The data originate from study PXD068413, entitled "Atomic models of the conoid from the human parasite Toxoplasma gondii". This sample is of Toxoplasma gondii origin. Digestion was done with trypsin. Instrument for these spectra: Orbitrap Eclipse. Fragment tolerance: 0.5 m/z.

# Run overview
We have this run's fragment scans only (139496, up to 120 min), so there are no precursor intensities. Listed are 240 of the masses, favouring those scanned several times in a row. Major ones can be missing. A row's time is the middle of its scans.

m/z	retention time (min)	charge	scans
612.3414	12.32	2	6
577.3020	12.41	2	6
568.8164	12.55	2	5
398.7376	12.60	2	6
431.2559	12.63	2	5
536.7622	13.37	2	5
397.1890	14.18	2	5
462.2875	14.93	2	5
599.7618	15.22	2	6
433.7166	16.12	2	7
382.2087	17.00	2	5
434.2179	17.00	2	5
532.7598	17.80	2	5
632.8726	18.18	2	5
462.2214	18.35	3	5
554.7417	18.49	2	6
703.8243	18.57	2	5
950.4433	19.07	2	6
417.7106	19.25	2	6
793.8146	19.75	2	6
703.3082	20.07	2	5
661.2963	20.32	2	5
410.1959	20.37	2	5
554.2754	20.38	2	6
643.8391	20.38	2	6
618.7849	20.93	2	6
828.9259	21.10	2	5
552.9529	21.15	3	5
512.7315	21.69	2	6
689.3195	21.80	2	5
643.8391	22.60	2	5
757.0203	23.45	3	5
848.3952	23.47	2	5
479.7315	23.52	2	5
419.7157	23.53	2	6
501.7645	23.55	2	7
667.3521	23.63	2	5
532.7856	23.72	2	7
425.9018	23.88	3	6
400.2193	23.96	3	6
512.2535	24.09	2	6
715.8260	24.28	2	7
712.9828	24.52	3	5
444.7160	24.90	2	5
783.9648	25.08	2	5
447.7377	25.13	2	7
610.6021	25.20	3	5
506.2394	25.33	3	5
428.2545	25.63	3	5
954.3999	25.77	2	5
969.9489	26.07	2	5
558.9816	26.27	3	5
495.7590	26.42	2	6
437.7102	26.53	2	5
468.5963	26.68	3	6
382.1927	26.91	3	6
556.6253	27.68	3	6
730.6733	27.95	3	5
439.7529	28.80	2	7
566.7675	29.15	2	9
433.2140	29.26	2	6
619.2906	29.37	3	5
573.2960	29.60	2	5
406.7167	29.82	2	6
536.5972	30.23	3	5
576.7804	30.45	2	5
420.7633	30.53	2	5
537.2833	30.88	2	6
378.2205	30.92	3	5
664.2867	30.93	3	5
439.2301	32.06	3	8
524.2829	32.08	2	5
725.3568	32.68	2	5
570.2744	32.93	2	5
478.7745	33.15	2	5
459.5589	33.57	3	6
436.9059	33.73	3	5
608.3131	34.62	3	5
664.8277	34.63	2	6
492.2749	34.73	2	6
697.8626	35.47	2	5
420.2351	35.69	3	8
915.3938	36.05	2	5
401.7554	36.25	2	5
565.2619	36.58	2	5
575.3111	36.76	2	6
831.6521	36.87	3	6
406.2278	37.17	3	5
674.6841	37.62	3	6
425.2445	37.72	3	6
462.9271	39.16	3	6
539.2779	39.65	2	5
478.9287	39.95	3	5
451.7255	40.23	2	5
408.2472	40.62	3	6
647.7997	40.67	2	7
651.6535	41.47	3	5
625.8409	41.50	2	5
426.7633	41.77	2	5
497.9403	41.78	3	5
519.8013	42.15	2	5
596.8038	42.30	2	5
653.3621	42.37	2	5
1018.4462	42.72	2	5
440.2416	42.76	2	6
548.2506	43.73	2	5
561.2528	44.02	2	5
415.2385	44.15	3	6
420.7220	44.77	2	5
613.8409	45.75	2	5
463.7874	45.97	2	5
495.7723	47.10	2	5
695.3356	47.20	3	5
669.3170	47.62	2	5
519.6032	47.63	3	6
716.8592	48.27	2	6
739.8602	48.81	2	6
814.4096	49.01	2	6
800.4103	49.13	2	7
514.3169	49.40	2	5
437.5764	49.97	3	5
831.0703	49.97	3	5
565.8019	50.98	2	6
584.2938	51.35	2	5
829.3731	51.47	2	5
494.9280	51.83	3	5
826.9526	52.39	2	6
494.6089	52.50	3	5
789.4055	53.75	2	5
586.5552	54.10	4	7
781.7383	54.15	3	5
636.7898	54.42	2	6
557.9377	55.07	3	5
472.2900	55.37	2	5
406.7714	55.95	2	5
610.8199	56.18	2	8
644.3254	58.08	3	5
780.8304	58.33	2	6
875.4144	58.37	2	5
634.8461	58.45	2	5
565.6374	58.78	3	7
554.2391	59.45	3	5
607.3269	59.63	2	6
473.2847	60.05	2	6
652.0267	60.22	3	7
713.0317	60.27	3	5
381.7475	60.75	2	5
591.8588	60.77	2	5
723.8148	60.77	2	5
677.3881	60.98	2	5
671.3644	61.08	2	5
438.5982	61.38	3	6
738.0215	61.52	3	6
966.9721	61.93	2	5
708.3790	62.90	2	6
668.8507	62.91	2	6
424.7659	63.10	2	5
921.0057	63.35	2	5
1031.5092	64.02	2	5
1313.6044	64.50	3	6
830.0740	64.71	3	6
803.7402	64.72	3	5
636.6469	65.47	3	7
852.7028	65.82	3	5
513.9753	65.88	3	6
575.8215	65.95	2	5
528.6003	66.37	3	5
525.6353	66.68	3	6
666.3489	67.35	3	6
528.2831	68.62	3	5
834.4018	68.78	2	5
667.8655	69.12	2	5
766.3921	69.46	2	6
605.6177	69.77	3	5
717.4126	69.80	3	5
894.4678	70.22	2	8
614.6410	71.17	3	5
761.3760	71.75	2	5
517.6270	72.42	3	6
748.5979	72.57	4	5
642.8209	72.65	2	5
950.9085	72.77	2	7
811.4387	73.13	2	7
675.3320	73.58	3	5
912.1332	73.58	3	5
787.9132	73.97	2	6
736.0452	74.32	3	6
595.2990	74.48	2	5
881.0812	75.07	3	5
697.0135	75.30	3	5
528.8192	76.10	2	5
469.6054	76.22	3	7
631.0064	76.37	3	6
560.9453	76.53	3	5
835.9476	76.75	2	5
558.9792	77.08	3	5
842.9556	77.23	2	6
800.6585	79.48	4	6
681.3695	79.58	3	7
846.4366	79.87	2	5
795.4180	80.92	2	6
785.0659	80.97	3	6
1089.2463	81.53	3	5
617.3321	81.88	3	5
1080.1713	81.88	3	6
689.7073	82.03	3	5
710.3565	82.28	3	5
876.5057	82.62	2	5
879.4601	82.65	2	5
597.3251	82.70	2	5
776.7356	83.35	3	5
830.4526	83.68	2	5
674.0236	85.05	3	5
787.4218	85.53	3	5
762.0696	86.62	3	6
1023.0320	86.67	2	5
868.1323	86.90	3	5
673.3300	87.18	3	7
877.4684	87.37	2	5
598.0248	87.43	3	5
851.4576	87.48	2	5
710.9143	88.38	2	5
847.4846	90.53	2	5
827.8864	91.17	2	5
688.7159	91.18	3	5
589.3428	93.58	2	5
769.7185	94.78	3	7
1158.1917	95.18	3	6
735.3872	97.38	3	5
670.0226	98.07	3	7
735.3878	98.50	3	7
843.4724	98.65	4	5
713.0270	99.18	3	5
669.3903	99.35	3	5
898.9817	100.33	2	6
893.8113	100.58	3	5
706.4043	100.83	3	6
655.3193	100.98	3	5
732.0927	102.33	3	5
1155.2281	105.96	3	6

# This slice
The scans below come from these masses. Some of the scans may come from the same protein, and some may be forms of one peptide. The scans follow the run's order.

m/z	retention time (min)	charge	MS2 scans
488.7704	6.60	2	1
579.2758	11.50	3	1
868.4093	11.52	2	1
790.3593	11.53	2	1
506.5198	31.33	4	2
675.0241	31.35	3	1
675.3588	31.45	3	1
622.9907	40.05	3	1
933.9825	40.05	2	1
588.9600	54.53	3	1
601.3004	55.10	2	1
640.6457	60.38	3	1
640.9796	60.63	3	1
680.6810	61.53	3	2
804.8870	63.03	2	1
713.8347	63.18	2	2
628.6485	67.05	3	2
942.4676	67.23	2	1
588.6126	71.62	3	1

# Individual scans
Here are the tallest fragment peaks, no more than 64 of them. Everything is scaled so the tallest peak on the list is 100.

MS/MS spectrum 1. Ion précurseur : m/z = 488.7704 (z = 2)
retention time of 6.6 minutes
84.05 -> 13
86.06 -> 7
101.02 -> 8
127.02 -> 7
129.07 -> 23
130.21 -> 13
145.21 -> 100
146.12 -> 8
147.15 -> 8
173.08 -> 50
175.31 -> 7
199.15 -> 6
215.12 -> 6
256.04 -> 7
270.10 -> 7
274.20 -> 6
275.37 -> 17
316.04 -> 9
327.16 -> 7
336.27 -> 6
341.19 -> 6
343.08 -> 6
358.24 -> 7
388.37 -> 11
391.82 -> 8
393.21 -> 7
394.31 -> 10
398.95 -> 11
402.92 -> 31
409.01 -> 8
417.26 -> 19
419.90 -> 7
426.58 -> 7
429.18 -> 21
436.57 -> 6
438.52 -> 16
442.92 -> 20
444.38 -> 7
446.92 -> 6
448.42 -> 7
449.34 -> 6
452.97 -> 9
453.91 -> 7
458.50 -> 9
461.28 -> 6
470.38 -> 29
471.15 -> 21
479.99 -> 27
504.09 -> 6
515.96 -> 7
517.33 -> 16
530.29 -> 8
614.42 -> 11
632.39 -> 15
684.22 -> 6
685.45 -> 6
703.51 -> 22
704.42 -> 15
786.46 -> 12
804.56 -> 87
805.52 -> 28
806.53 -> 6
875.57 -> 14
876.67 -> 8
Proposed peptides:
- TATADEIKK | 99%
Assignments: 145.21 (a2+), 147.15 (y1+), 173.08 (b2+), 274.20 (b3+), 275.37 (y2+), 327.16 (b4-H2O+), 388.37 (y3+), 402.92 (y7++), 438.52 (y8++), 479.99 (parent-H2O++), 517.33 (y4+), 614.42 (y5-H2O+), 632.39 (y5+), 703.51 (y6+), 786.46 (y7-H2O+), 804.56 (y7+), 805.52 (y7+ M+1), 875.57 (y8+), 876.67 (y8+ M+1)

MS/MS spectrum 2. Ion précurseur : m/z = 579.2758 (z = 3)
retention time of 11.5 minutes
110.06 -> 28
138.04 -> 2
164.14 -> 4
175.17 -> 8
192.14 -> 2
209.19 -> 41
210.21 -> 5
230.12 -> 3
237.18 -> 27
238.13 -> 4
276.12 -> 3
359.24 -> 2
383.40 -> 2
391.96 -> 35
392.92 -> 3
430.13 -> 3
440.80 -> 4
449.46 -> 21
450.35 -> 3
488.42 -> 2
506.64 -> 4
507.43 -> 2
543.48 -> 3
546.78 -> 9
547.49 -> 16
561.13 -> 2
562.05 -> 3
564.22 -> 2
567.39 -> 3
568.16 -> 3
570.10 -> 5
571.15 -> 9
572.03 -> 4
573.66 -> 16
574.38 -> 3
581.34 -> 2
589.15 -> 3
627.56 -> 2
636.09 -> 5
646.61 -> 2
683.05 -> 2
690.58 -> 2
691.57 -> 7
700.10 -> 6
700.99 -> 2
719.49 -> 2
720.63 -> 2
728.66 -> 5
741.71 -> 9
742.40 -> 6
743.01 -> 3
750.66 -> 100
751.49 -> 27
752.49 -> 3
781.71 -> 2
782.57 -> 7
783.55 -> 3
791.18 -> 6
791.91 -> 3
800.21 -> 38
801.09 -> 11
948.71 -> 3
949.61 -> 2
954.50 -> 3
Proposed peptides:
- HVTQEEDDGTGHVRR | 99%
Assignments: 110.06 (imm H), 175.17 (y1+), 209.19 (a2+), 237.18 (b2+), 391.96 (y7++), 449.46 (y8++), 567.39 (y4+), 571.15 (y10++), 573.66 (parent-H2O+++), 636.09 (y11++), 700.10 (y12++), 741.71 (y13-H2O++ or y13-NH3++), 750.66 (y13++), 782.57 (y7+), 783.55 (y7+ M+1), 800.21 (y14++), 954.50 (b8+)

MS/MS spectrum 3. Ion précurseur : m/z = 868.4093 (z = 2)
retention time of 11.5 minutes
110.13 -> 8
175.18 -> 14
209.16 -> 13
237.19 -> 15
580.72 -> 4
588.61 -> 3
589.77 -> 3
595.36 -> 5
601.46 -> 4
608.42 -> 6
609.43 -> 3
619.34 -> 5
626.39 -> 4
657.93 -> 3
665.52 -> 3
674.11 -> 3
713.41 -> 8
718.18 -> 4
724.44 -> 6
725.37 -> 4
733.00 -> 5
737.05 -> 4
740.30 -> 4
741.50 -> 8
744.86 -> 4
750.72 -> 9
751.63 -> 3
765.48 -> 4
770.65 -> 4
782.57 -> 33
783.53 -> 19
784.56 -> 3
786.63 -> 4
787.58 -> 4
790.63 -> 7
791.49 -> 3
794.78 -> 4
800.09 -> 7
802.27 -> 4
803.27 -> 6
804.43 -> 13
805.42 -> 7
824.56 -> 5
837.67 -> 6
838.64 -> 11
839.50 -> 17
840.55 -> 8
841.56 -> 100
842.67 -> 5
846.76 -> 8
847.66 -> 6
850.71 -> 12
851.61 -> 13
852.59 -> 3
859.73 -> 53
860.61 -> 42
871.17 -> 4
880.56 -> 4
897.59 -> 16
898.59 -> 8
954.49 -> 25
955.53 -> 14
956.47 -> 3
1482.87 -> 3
Same neutral mass as scan 2, in a different charge state and at about the same time. The peaks in common include scan 2's b2+, b8+, y1+, y7+, y13++ and y14++.
Proposed peptides:
- HVTQEEDDGTGHVRR | 99%
Assignments: 175.18 (y1+), 209.16 (a2+), 237.19 (b2+), 595.36 (b5+), 724.44 (b6+), 750.72 (y13++), 765.48 (y7-NH3+), 782.57 (y7+), 783.53 (y7+ M+1), 800.09 (y14++), 839.50 (b7+), 840.55 (b7+ M+1), 859.73 (parent-H2O++), 880.56 (y8-NH3+), 897.59 (y8+), 898.59 (y8+ M+1), 954.49 (b8+), 955.53 (b8+ M+1)

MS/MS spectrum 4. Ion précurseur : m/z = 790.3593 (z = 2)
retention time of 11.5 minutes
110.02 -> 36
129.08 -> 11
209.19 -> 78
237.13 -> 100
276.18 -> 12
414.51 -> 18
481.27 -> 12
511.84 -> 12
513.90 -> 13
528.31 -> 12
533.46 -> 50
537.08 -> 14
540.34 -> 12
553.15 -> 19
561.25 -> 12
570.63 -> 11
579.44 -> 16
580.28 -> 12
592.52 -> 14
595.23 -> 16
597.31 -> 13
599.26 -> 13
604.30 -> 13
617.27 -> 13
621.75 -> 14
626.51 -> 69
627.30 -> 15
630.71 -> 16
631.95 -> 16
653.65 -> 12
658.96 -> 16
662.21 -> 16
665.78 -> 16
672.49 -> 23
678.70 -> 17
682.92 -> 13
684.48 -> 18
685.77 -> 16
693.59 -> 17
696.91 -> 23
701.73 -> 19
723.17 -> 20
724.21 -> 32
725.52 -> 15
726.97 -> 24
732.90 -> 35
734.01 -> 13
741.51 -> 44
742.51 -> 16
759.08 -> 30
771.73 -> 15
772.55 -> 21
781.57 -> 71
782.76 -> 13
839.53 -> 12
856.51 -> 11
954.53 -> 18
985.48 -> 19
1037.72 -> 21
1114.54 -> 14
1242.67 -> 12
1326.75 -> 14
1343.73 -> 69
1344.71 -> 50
Against scan 3, this peptide measures about 156.10 Da lighter. Shared peaks include scan 3's b2+, b7+ and b8+. Shifted by that mass, divided by the ion's charge: scan 3's y7+ to 626.51 (y6+ here), y8+ to 741.51 (y7+ here), y13++ to 672.49 (y12++ here).
Proposed peptides:
- HVTQEEDDGTGHVR | 99%
Assignments: 209.19 (a2+), 237.13 (b2+), 626.51 (y6+), 672.49 (y12++), 741.51 (y7+), 742.51 (y7+ M+1), 781.57 (parent-H2O++), 839.53 (b7+), 856.51 (y8+), 954.53 (b8+), 985.48 (y9+), 1114.54 (y10+), 1242.67 (y11+), 1343.73 (y12+), 1344.71 (y12+ M+1)

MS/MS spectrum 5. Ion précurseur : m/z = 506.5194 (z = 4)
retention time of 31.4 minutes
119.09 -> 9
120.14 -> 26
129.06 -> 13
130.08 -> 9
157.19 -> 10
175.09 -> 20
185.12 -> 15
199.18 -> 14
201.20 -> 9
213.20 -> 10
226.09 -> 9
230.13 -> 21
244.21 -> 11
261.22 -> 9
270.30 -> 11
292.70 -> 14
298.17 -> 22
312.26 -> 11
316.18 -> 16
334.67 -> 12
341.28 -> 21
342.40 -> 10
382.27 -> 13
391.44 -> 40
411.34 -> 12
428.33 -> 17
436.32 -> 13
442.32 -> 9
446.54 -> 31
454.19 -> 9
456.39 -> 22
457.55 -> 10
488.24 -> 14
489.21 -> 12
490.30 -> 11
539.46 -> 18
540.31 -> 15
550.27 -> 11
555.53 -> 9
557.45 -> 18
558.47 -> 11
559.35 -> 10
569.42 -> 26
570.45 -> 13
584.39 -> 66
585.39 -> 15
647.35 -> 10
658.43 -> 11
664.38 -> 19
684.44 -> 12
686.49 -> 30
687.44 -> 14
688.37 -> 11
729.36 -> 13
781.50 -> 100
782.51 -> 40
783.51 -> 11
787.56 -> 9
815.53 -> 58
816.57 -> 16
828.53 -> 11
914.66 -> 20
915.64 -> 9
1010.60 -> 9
Proposed peptides:
- RVTVTEEVVTQPDGTVHR | 99%
Assignments: 175.09 (y1+), 312.26 (y2+), 391.44 (y7++), 411.34 (y3+), 456.39 (b4+), 539.46 (b5-H2O+), 555.53 (y10++), 557.45 (b5+), 569.42 (y5+), 570.45 (y5+ M+1), 684.44 (y6+), 686.49 (b6+), 687.44 (b6+ M+1), 781.50 (y7+), 782.51 (y7+ M+1), 787.56 (a7+), 815.53 (b7+), 816.57 (b7+ M+1), 914.66 (b8+), 915.64 (b8+ M+1), 1010.60 (y9+)

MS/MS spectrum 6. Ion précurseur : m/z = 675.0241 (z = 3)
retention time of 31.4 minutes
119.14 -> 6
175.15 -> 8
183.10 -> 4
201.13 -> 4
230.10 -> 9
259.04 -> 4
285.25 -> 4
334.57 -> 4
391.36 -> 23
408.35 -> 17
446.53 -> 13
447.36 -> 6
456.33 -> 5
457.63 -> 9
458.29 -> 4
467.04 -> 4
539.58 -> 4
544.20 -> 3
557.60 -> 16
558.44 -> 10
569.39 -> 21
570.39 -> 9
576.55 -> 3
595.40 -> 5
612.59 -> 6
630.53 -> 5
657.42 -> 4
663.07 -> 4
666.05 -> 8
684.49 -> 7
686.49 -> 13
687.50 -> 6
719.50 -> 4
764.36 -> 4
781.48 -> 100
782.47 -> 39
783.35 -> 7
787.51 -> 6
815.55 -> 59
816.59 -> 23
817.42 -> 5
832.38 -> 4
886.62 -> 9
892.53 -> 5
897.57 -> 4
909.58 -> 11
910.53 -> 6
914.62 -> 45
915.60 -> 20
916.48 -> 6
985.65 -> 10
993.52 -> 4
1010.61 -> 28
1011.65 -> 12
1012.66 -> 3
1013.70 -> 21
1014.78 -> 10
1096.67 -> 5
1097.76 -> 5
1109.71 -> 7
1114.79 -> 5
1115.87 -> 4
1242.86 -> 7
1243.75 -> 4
The same neutral mass as scan 5, at another charge and at about the same time. Recurring here: scan 5's b7+, b8+, y1+, y5+, y6+, y7+, y7++ and y9+.
Proposed peptides:
- RVTVTEEVVTQPDGTVHR | 99%
Assignments: 175.15 (y1+), 285.25 (y5++), 391.36 (y7++), 408.35 (b7++), 456.33 (b4+), 557.60 (b5+ or b10++), 569.39 (y5+), 570.39 (y5+ M+1), 684.49 (y6+), 686.49 (b6+), 687.50 (b6+ M+1), 781.48 (y7+), 782.47 (y7+ M+1), 787.51 (a7+), 815.55 (b7+), 816.59 (b7+ M+1), 886.62 (a8+), 892.53 (y8-NH3+), 897.57 (b8-NH3+), 909.58 (y8+), 910.53 (y8+ M+1), 914.62 (b8+), 915.60 (b8+ M+1), 985.65 (a9+), 1010.61 (y9+), 1011.65 (y9+ M+1), 1013.70 (b9+), 1014.78 (b9+ M+1), 1096.67 (b10-H2O+), 1109.71 (y10+), 1114.79 (b10+), 1115.87 (b10+ M+1), 1242.86 (b11+), 1243.75 (b11+ M+1)

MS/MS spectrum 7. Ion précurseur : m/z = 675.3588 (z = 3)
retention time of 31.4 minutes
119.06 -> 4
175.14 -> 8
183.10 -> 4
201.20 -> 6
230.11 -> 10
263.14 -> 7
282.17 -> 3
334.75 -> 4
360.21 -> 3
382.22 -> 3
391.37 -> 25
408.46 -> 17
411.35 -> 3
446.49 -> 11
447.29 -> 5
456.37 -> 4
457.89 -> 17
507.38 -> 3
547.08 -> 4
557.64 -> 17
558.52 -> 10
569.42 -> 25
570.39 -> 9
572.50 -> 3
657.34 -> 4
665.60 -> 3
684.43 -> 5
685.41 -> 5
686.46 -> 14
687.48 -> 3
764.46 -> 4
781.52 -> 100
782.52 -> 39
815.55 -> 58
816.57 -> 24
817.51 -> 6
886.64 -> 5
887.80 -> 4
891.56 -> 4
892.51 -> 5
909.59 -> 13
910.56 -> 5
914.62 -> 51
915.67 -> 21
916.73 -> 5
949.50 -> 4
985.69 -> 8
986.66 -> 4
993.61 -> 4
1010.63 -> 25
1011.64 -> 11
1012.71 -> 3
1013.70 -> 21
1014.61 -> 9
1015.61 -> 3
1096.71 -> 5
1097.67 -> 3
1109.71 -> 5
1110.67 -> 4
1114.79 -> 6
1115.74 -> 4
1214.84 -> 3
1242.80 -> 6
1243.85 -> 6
Proposed peptides:
- RVTVTEEVVTQPDGTVHR isolated at M+1 | 99%
Assignments: 175.14 (y1+), 391.37 (y7++), 408.46 (b7++), 411.35 (y3+), 456.37 (b4+), 457.89 (b8++), 507.38 (b9++), 557.64 (b5+ or b10++), 569.42 (y5+), 570.39 (y5+ M+1), 684.43 (y6+), 686.46 (b6+), 687.48 (b6+ M+1), 764.46 (y7-NH3+), 781.52 (y7+), 782.52 (y7+ M+1), 815.55 (b7+), 816.57 (b7+ M+1), 886.64 (a8+), 891.56 (y8-H2O+), 892.51 (y8-NH3+), 909.59 (y8+), 910.56 (y8+ M+1), 914.62 (b8+), 915.67 (b8+ M+1), 985.69 (a9+), 993.61 (y9-NH3+), 1010.63 (y9+), 1011.64 (y9+ M+1), 1013.70 (b9+), 1014.61 (b9+ M+1), 1096.71 (b10-H2O+), 1109.71 (y10+), 1110.67 (y10+ M+1), 1114.79 (b10+), 1115.74 (b10+ M+1), 1242.80 (b11+), 1243.85 (b11+ M+1)

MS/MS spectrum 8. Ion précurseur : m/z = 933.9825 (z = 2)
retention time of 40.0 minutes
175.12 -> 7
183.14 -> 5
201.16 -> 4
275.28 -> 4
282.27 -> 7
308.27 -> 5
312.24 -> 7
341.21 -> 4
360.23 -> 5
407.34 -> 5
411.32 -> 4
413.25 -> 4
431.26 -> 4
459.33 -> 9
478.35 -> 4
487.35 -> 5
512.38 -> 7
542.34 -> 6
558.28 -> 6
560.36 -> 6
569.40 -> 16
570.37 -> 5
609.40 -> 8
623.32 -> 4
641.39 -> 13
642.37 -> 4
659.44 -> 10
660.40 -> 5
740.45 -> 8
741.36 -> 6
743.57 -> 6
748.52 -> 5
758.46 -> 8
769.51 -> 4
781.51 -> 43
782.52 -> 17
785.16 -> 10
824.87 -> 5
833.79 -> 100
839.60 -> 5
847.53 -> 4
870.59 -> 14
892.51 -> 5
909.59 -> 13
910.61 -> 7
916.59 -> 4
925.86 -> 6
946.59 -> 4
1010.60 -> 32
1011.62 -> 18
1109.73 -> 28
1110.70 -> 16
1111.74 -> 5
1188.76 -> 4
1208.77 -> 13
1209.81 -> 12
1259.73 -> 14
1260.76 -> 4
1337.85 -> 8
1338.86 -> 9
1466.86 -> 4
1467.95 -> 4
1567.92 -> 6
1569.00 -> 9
Compared with scan 5, the neutral mass is about 156.10 Da lighter. Shared peaks include that scan's y1+, y2+, y3+, y5+, y7+ and y9+. Moved by the same mass: scan 5's b7+ to 659.44 (b6+ here), b8+ to 758.46 (b7+ here).
Proposed peptides:
- VTVTEEVVTQPDGTVHR | 99%
Assignments: 175.12 (y1+), 183.14 (b2-H2O+), 201.16 (b2+), 282.27 (b3-H2O+), 312.24 (y2+), 411.32 (y3+), 569.40 (y5+), 570.37 (y5+ M+1), 641.39 (b6-H2O+), 659.44 (b6+), 660.40 (b6+ M+1), 740.45 (b7-H2O+), 758.46 (b7+), 781.51 (y7+), 782.52 (y7+ M+1), 833.79 (y15++), 839.60 (b8-H2O+), 892.51 (y8-NH3+), 909.59 (y8+), 910.61 (y8+ M+1), 1010.60 (y9+), 1011.62 (y9+ M+1), 1109.73 (y10+), 1110.70 (y10+ M+1), 1208.77 (y11+), 1337.85 (y12+), 1338.86 (b13-NH3+), 1466.86 (y13+), 1467.95 (y13+ M+1), 1567.92 (y14+)

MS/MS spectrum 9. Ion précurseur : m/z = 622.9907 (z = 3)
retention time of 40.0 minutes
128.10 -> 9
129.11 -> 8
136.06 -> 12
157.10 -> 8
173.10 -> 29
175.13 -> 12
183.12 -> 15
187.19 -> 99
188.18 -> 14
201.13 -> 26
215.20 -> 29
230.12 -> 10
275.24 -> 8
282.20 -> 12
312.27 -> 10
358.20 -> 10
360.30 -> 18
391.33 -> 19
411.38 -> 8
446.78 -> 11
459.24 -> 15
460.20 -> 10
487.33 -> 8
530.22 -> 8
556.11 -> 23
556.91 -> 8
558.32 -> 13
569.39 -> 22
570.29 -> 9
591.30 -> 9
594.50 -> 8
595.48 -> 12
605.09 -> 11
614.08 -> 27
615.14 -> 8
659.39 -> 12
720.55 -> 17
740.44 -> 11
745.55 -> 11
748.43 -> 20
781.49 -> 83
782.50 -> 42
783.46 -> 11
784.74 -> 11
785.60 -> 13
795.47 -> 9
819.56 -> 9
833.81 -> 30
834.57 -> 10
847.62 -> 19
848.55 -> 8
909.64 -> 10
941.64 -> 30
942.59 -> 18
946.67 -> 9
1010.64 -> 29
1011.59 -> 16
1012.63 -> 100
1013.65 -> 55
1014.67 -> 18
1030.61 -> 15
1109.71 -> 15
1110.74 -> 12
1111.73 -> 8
Same neutral mass as scan 8, in a different charge state and at about the same time. The peaks in common include scan 8's y2+, y3+, y5+, y7+, y8+, y9+, y10+ and y15++.
Proposed peptides:
- VTVTEEVVTQPDGTVHR | 99%
Assignments: 173.10 (a2+), 175.13 (y1+), 183.12 (b2-H2O+), 201.13 (b2+), 282.20 (b3-H2O+), 312.27 (y2+), 391.33 (y7++), 411.38 (y3+), 530.22 (b5+), 569.39 (y5+), 570.29 (y5+ M+1), 605.09 (y11++), 659.39 (b6+), 740.44 (b7-H2O+), 781.49 (y7+), 782.50 (y7+ M+1), 784.74 (y14++), 833.81 (y15++), 909.64 (y8+), 1010.64 (y9+), 1011.59 (y9+ M+1), 1109.71 (y10+), 1110.74 (y10+ M+1)

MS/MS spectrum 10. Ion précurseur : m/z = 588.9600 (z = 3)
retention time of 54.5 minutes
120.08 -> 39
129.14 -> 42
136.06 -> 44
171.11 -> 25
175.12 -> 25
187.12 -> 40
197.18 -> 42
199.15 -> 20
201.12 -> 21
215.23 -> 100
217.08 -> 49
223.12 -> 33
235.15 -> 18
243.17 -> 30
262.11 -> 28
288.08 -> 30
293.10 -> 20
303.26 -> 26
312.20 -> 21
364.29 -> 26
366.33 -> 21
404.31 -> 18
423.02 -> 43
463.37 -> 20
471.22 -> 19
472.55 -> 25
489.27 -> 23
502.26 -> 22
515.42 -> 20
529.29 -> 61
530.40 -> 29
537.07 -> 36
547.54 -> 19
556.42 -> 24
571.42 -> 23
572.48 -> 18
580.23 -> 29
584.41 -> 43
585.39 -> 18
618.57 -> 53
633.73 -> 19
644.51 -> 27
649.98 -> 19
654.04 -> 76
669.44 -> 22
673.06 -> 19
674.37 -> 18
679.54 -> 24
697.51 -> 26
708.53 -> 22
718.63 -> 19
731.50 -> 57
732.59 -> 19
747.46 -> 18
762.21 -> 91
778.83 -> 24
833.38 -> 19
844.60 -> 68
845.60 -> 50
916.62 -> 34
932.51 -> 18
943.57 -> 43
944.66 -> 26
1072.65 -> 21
Proposed peptides:
- EISEAYEVLSDPEKR | 99%
Assignments: 136.06 (imm Y), 175.12 (y1+), 215.23 (a2+), 243.17 (b2+), 303.26 (y2+), 312.20 (b3-H2O+), 366.33 (y6++), 423.02 (y7++), 472.55 (y8++), 529.29 (y4+), 537.07 (y9++), 618.57 (y10++), 644.51 (y5+), 654.04 (y11++), 718.63 (y12++), 731.50 (y6+), 732.59 (y6+ M+1), 762.21 (y13++), 844.60 (y7+), 943.57 (y8+), 944.66 (y8+ M+1), 1072.65 (y9+)

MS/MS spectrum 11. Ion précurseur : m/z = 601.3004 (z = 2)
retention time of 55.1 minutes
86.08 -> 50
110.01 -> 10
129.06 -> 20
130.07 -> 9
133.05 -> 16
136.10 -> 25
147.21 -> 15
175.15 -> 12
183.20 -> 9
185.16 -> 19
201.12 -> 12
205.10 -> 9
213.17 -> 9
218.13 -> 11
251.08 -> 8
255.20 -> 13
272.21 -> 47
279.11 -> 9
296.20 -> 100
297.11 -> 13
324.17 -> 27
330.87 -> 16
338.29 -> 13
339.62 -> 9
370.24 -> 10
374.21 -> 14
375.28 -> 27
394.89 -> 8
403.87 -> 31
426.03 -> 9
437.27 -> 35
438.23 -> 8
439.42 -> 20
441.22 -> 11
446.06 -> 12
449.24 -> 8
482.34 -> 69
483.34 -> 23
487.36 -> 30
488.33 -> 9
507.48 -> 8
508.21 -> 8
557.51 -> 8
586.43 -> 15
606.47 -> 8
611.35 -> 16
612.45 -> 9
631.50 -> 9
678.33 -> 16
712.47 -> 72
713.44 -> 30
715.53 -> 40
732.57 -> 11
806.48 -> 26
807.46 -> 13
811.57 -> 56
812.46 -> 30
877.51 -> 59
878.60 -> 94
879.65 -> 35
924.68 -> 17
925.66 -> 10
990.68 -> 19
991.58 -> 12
Proposed peptides:
- C(cam)YYEVLGVAK | 99%
Assignments: 86.08 (imm L/I), 133.05 (a1+), 136.10 (imm Y), 147.21 (y1+), 218.13 (y2+), 296.20 (a2+), 324.17 (b2+), 374.21 (y4+), 487.36 (y5+), 488.33 (y5+ M+1), 586.43 (y6+), 715.53 (y7+), 878.60 (y8+), 879.65 (y8+ M+1)

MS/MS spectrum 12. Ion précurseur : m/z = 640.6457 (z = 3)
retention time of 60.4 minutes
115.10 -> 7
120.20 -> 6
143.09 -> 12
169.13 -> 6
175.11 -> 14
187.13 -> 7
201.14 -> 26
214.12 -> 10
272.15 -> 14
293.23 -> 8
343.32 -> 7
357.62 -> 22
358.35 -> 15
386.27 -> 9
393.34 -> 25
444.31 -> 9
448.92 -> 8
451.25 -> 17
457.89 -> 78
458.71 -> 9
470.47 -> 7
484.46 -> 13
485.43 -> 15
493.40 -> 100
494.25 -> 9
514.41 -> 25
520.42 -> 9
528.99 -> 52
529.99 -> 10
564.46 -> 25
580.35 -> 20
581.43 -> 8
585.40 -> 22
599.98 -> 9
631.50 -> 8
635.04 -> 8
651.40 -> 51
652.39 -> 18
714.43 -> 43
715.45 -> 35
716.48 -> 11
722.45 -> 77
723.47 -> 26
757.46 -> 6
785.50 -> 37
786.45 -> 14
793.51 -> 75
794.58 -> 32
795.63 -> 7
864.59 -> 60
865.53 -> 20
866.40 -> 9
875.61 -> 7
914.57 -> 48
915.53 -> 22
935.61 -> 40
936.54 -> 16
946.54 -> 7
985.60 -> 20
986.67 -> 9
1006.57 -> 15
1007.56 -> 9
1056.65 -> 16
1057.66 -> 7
Proposed peptides:
- RSAAQAEAEAAAAAAEFER | 99%
Assignments: 120.20 (imm F), 175.11 (y1+), 293.23 (b6++), 386.27 (b4+), 393.34 (b8++), 448.92 (b9-H2O++), 451.25 (y3+), 457.89 (b9++), 484.46 (b10-H2O++), 493.40 (b10++), 514.41 (b5+), 528.99 (b11++), 564.46 (b12++), 580.35 (y4+), 581.43 (y4+ M+1), 585.40 (b6+), 599.98 (b13++), 635.04 (parent-H2O+++), 651.40 (y5+), 652.39 (y5+ M+1), 714.43 (b7+), 722.45 (y6+), 723.47 (y6+ M+1), 757.46 (a8+), 785.50 (b8+), 786.45 (b8+ M+1), 793.51 (y7+), 794.58 (y7+ M+1), 864.59 (y8+), 865.53 (y8+ M+1), 914.57 (b9+), 915.53 (b9+ M+1), 935.61 (y9+), 936.54 (y9+ M+1), 985.60 (b10+), 986.67 (b10+ M+1), 1006.57 (y10+), 1007.56 (y10+ M+1), 1056.65 (b11+), 1057.66 (b11+ M+1)

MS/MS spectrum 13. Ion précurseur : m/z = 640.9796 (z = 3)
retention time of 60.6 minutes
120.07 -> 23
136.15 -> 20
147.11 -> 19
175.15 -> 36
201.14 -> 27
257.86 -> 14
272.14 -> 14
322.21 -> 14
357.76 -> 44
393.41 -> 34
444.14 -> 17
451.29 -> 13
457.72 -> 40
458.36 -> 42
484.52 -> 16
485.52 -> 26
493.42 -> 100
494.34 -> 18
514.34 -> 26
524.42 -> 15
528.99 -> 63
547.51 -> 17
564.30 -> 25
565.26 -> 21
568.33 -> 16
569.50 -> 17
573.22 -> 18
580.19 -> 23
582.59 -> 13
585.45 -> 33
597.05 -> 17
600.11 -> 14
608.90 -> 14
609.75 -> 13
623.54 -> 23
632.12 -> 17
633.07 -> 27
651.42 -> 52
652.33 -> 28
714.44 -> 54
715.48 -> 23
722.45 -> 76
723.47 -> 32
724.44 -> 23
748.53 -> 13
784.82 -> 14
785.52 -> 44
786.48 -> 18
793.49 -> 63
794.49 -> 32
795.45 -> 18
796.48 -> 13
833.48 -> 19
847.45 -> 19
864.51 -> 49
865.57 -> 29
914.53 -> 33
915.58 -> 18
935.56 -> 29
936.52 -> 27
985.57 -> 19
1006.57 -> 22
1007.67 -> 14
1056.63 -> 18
Proposed peptides:
- RSAAQAEAEAAAAAAEFER isolated at M+1 | 99%
Assignments: 120.07 (imm F), 175.15 (y1+), 257.86 (b5++), 357.76 (b7++), 393.41 (b8++), 451.29 (y3+), 457.72 (b9++), 484.52 (b10-H2O++), 493.42 (b10++), 514.34 (b5+), 528.99 (b11++), 564.30 (b12++), 568.33 (y11++ or b6-NH3+), 585.45 (b6+), 600.11 (b13++), 651.42 (y5+), 652.33 (y5+ M+1), 714.44 (b7+), 715.48 (b7+ M+1), 722.45 (y6+), 723.47 (y6+ M+1), 785.52 (b8+), 786.48 (b8+ M+1), 793.49 (y7+), 794.49 (y7+ M+1), 847.45 (y8-NH3+), 864.51 (y8+), 865.57 (y8+ M+1), 914.53 (b9+), 915.58 (b9+ M+1), 935.56 (y9+), 985.57 (b10+), 1006.57 (y10+), 1007.67 (y10+ M+1), 1056.63 (b11+)

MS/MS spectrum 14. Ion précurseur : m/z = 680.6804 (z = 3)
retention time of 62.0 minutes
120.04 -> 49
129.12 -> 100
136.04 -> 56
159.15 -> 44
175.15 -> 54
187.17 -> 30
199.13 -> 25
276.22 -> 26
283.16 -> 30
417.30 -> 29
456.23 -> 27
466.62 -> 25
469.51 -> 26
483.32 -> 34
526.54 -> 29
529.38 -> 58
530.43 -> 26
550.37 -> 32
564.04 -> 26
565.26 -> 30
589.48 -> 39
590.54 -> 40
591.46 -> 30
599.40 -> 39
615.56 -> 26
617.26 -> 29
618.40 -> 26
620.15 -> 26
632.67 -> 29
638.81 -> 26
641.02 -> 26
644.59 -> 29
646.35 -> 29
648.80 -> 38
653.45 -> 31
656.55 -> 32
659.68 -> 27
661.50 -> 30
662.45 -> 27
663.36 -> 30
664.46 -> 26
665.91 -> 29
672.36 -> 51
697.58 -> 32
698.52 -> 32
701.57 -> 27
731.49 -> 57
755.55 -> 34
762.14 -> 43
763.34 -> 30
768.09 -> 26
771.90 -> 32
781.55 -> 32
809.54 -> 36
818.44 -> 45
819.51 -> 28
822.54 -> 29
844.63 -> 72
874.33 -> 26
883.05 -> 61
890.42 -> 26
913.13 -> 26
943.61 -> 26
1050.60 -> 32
Against scan 10, this peptide measures about 275.16 Da heavier. Recurring here: scan 10's y1+, y4+, y5+, y6+, y7+, y8+ and y13++.
Proposed peptides:
- FKEISEAYEVLSDPEKR | 99%
Assignments: 120.04 (imm F), 136.04 (imm Y), 175.15 (y1+), 276.22 (b2+), 529.38 (y4+), 530.43 (y4+ M+1), 644.59 (y5+), 731.49 (y6+), 762.14 (y13++), 818.44 (y14++), 844.63 (y7+), 883.05 (y15++), 943.61 (y8+)

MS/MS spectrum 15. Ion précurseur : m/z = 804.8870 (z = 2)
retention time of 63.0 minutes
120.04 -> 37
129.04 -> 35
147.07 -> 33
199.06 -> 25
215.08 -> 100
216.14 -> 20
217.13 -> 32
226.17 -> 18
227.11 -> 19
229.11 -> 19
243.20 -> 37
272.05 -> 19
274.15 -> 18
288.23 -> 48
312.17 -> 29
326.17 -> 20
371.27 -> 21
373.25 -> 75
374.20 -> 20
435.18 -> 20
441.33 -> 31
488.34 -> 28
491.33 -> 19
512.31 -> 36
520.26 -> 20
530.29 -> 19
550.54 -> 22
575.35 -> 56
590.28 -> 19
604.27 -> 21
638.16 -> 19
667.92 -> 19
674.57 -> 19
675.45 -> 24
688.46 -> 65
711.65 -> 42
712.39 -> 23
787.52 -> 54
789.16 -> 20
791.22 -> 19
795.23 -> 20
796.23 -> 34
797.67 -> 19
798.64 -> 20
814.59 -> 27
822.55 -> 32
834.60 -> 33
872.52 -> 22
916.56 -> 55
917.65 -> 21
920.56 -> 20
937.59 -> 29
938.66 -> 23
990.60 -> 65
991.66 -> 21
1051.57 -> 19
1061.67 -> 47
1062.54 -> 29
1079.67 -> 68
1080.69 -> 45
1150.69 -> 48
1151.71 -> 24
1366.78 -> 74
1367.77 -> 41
Compared with scan 10, the neutral mass is about 156.10 Da lighter. Shared peaks include that scan's b2+. Shifted by that mass: that scan's y2+ to 147.07 (y1+ here), y4+ to 373.25 (y3+ here), y5+ to 488.34 (y4+ here), y6+ to 575.35 (y5+ here), y7+ to 688.46 (y6+ here).
Proposed peptides:
- EISEAYEVLSDPEK | 99%
Assignments: 147.07 (y1+), 215.08 (a2+), 226.17 (b2-NH3+), 243.20 (b2+), 312.17 (b3-H2O+), 373.25 (y3+), 374.20 (y3+ M+1), 441.33 (b4-H2O+), 488.34 (y4+), 512.31 (b5-H2O+), 530.29 (b5+), 575.35 (y5+), 675.45 (b6-H2O+), 688.46 (y6+), 787.52 (y7+), 796.23 (parent-H2O++), 822.55 (b7+), 916.56 (y8+), 917.65 (y8+ M+1), 1079.67 (y9+), 1080.69 (y9+ M+1), 1150.69 (y10+), 1151.71 (y10+ M+1), 1366.78 (y12+), 1367.77 (y12+ M+1)

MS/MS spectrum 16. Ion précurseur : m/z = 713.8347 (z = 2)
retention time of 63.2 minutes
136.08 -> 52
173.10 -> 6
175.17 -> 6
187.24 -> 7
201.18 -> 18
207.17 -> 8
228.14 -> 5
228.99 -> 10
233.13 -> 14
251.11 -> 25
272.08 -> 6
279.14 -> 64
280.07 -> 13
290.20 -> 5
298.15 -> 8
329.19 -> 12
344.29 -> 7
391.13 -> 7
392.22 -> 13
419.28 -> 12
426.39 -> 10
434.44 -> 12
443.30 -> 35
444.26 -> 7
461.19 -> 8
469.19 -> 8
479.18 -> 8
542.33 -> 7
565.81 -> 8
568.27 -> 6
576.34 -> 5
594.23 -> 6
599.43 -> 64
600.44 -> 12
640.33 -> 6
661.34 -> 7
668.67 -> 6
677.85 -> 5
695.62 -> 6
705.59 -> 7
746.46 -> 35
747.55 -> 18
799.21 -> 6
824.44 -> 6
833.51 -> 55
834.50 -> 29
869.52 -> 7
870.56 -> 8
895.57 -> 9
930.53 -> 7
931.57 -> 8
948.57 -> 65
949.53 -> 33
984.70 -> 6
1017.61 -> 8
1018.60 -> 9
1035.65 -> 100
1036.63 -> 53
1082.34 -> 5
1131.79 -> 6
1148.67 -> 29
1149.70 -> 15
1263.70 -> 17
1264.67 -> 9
Proposed peptides:
- YDLSDSFGVNGPR | 99%
Assignments: 175.17 (y1+), 251.11 (a2+), 279.14 (b2+), 329.19 (y3+), 392.22 (b3+), 426.39 (y4-NH3+), 443.30 (y4+), 444.26 (y4+ M+1), 461.19 (b4-H2O+), 479.18 (b4+), 542.33 (y5+), 565.81 (y11-H2O++), 576.34 (b5-H2O+), 594.23 (b5+), 599.43 (y6+), 600.44 (y6+ M+1), 746.46 (y7+), 747.55 (y7+ M+1), 833.51 (y8+), 834.50 (y8+ M+1), 930.53 (y9-H2O+), 931.57 (y9-NH3+), 948.57 (y9+), 949.53 (y9+ M+1), 984.70 (b9+), 1017.61 (y10-H2O+), 1018.60 (y10-NH3+), 1035.65 (y10+), 1036.63 (y10+ M+1), 1148.67 (y11+), 1149.70 (y11+ M+1), 1263.70 (y12+), 1264.67 (y12+ M+1)

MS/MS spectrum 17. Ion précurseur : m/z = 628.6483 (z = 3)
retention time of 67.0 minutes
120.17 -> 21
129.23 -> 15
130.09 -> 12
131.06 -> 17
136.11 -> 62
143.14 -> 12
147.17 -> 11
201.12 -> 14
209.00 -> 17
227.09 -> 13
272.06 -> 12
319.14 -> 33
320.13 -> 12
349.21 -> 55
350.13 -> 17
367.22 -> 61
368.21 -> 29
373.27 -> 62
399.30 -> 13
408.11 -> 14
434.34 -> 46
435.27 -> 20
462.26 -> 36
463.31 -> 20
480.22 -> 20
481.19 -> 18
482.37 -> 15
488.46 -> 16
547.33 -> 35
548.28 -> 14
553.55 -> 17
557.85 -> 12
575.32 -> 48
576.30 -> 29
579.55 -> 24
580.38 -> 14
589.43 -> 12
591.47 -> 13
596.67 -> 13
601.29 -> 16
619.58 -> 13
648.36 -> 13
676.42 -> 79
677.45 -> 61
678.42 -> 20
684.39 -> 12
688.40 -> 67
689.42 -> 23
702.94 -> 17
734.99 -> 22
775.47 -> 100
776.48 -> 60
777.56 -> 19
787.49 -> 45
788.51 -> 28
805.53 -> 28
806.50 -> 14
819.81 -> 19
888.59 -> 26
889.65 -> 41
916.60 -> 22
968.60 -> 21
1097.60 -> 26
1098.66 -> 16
Against scan 14, this peptide measures about 156.10 Da lighter. Shifted by that mass: that scan's y4+ to 373.27 (y3+ here), y6+ to 575.32 (y5+ here), y7+ to 688.40 (y6+ here), y8+ to 787.49 (y7+ here).
Proposed peptides:
- FKEISEAYEVLSDPEK | 99%
Assignments: 120.17 (imm F), 136.11 (imm Y), 147.17 (y1+), 373.27 (y3+), 575.32 (y5+), 688.40 (y6+), 689.42 (y6+ M+1), 787.49 (y7+), 788.51 (y7+ M+1), 916.60 (y8+), 968.60 (b8+), 1097.60 (b9+), 1098.66 (b9+ M+1)

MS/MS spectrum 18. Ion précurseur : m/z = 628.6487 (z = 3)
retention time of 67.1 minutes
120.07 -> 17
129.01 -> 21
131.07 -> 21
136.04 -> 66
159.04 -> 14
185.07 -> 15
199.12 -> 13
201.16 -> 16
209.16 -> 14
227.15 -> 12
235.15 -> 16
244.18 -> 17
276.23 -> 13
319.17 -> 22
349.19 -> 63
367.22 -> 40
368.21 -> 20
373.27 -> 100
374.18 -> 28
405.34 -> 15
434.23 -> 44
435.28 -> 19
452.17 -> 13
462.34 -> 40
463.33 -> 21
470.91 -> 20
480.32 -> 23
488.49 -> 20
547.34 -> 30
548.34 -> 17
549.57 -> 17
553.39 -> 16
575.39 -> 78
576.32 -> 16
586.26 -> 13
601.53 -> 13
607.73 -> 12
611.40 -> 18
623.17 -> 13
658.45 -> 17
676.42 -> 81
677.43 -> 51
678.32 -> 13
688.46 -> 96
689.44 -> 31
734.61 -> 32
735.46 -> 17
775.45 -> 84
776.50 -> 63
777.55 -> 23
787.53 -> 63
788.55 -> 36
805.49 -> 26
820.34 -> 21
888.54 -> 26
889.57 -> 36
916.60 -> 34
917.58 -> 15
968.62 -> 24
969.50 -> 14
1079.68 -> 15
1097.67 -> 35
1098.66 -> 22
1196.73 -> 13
Same precursor as scan 17 and at about the same time. Recurring here: scan 17's b8+, b9+, y3+, y5+, y6+, y7+ and y8+.
Proposed peptides:
- FKEISEAYEVLSDPEK | 98%
Assignments: 136.04 (imm Y), 276.23 (y2+ or b2+), 373.27 (y3+), 374.18 (y3+ M+1), 405.34 (b3+), 488.49 (y4+), 575.39 (y5+), 576.32 (y5+ M+1), 688.46 (y6+), 689.44 (y6+ M+1), 734.61 (b6+), 735.46 (b6+ M+1), 787.53 (y7+), 788.55 (y7+ M+1), 805.49 (b7+), 916.60 (y8+), 917.58 (y8+ M+1), 968.62 (b8+), 969.50 (b8+ M+1), 1079.68 (y9+), 1097.67 (b9+), 1098.66 (b9+ M+1), 1196.73 (b10+)

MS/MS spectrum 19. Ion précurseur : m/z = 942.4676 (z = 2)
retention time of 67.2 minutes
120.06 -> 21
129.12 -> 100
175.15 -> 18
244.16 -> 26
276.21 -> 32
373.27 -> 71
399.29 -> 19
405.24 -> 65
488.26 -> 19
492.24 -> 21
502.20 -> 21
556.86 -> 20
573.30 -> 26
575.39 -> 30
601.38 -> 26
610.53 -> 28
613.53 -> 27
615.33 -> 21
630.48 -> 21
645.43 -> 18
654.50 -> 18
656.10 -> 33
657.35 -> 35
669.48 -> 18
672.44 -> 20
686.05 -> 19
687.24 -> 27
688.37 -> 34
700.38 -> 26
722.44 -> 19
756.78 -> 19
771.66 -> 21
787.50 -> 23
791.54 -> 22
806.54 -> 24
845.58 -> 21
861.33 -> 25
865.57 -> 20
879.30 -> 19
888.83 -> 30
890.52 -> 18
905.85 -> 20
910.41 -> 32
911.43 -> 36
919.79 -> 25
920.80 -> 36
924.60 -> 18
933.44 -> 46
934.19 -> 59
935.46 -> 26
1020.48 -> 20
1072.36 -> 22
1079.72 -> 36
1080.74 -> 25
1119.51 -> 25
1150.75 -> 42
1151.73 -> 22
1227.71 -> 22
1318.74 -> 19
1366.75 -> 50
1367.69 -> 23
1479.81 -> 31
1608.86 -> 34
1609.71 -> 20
The same neutral mass as scan 17, in a different charge state and at about the same time. Recurring here: scan 17's y3+, y5+ and y6+.
Proposed peptides:
- FKEISEAYEVLSDPEK | 99%
Assignments: 129.12 (y1-H2O+), 276.21 (y2+ or b2+), 373.27 (y3+), 405.24 (b3+), 488.26 (y4+), 575.39 (y5+), 688.37 (y6+), 787.50 (y7+ or b7-H2O+), 933.44 (parent-H2O++), 1079.72 (y9+), 1080.74 (y9+ M+1), 1150.75 (y10+), 1151.73 (y10+ M+1), 1366.75 (y12+), 1367.69 (y12+ M+1), 1479.81 (y13+), 1608.86 (y14+), 1609.71 (y14+ M+1)

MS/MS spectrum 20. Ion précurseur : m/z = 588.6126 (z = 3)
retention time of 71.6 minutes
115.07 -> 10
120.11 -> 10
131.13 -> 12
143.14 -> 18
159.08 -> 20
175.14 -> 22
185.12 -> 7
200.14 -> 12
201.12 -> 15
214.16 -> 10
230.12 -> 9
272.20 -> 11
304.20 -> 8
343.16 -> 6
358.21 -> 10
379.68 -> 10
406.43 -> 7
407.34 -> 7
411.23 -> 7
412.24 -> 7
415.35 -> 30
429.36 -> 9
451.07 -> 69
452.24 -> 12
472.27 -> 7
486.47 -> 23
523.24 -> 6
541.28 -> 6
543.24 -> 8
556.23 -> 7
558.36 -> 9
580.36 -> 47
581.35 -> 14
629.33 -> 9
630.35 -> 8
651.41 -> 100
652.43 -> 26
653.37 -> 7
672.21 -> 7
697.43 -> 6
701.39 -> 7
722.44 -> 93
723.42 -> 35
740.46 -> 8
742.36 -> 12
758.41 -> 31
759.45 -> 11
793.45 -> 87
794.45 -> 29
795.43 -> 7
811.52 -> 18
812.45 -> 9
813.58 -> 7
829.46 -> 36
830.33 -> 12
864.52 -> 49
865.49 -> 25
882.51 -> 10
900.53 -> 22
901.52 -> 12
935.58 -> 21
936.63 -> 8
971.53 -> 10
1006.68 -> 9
Relative to scan 12, this peptide measures about 156.10 Da lighter. Recurring here: that scan's y1+, y4+, y5+, y6+, y7+, y8+, y9+ and y10+. Shifted by that mass: scan 12's b4+ to 230.12 (b3+ here), b5+ to 358.21 (b4+ here), b6+ to 429.36 (b5+ here), b7+ to 558.36 (b6+ here), b8+ to 629.33 (b7+ here).
Proposed peptides:
- SAAQAEAEAAAAAAEFER | 99%
Assignments: 120.11 (imm F), 131.13 (a2+), 159.08 (b2+), 175.14 (y1+), 230.12 (b3+), 304.20 (y2+), 358.21 (b4+), 406.43 (b9-H2O++), 411.23 (b5-H2O+), 412.24 (b5-NH3+), 415.35 (b9++), 429.36 (b5+), 451.07 (b10++), 486.47 (b11++), 541.28 (b6-NH3+), 558.36 (b6+), 580.36 (y4+), 581.35 (y4+ M+1), 629.33 (b7+), 651.41 (y5+), 652.43 (y5+ M+1), 722.44 (y6+), 723.42 (y6+ M+1), 740.46 (b8-H2O+), 758.41 (b8+), 759.45 (b8+ M+1), 793.45 (y7+), 794.45 (y7+ M+1), 829.46 (b9+), 830.33 (b9+ M+1), 864.52 (y8+), 865.49 (y8+ M+1), 882.51 (b10-H2O+), 900.53 (b10+), 901.52 (b10+ M+1), 935.58 (y9+), 936.63 (y9+ M+1), 971.53 (b11+), 1006.68 (y10+)

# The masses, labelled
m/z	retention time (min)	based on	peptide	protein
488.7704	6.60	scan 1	TATADEIKK	DnaJ domain-containing protein (A0A125YKK9)
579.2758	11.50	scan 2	HVTQEEDDGTGHVRR	DnaJ domain-containing protein (A0A125YKK9)
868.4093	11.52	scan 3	HVTQEEDDGTGHVRR	DnaJ domain-containing protein (A0A125YKK9)
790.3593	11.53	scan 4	HVTQEEDDGTGHVR	DnaJ domain-containing protein (A0A125YKK9)
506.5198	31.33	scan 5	RVTVTEEVVTQPDGTVHR	DnaJ domain-containing protein (A0A125YKK9)
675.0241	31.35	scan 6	RVTVTEEVVTQPDGTVHR	DnaJ domain-containing protein (A0A125YKK9)
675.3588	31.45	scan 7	RVTVTEEVVTQPDGTVHR isolated at M+1	DnaJ domain-containing protein (A0A125YKK9)
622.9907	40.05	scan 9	VTVTEEVVTQPDGTVHR	DnaJ domain-containing protein (A0A125YKK9)
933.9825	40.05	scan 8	VTVTEEVVTQPDGTVHR	DnaJ domain-containing protein (A0A125YKK9)
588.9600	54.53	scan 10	EISEAYEVLSDPEKR	DnaJ domain-containing protein (A0A125YKK9)
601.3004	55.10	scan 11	C(cam)YYEVLGVAK	DnaJ domain-containing protein (A0A125YKK9)
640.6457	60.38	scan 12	RSAAQAEAEAAAAAAEFER	DnaJ domain-containing protein (A0A125YKK9)
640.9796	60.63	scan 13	RSAAQAEAEAAAAAAEFER isolated at M+1	DnaJ domain-containing protein (A0A125YKK9)
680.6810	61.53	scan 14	FKEISEAYEVLSDPEKR	DnaJ domain-containing protein (A0A125YKK9)
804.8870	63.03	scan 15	EISEAYEVLSDPEK	DnaJ domain-containing protein (A0A125YKK9)
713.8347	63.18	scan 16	YDLSDSFGVNGPR	DnaJ domain-containing protein (A0A125YKK9)
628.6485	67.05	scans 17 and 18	FKEISEAYEVLSDPEK	DnaJ domain-containing protein (A0A125YKK9)
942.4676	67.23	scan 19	FKEISEAYEVLSDPEK	DnaJ domain-containing protein (A0A125YKK9)
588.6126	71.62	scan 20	SAAQAEAEAAAAAAEFER	DnaJ domain-containing protein (A0A125YKK9)

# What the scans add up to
- Scans 1, 2, 3, 4, 5, 6, 7, 8, 9, 10, 11, 12, 13, 14, 15, 16, 17, 18, 19 and 20: 13 peptides of DnaJ domain-containing protein (TGME49_313400, A0A125YKK9). These scans cover residues 10-28, 53-69, 72-84, 92-110 and 243-275 of its 293 residues.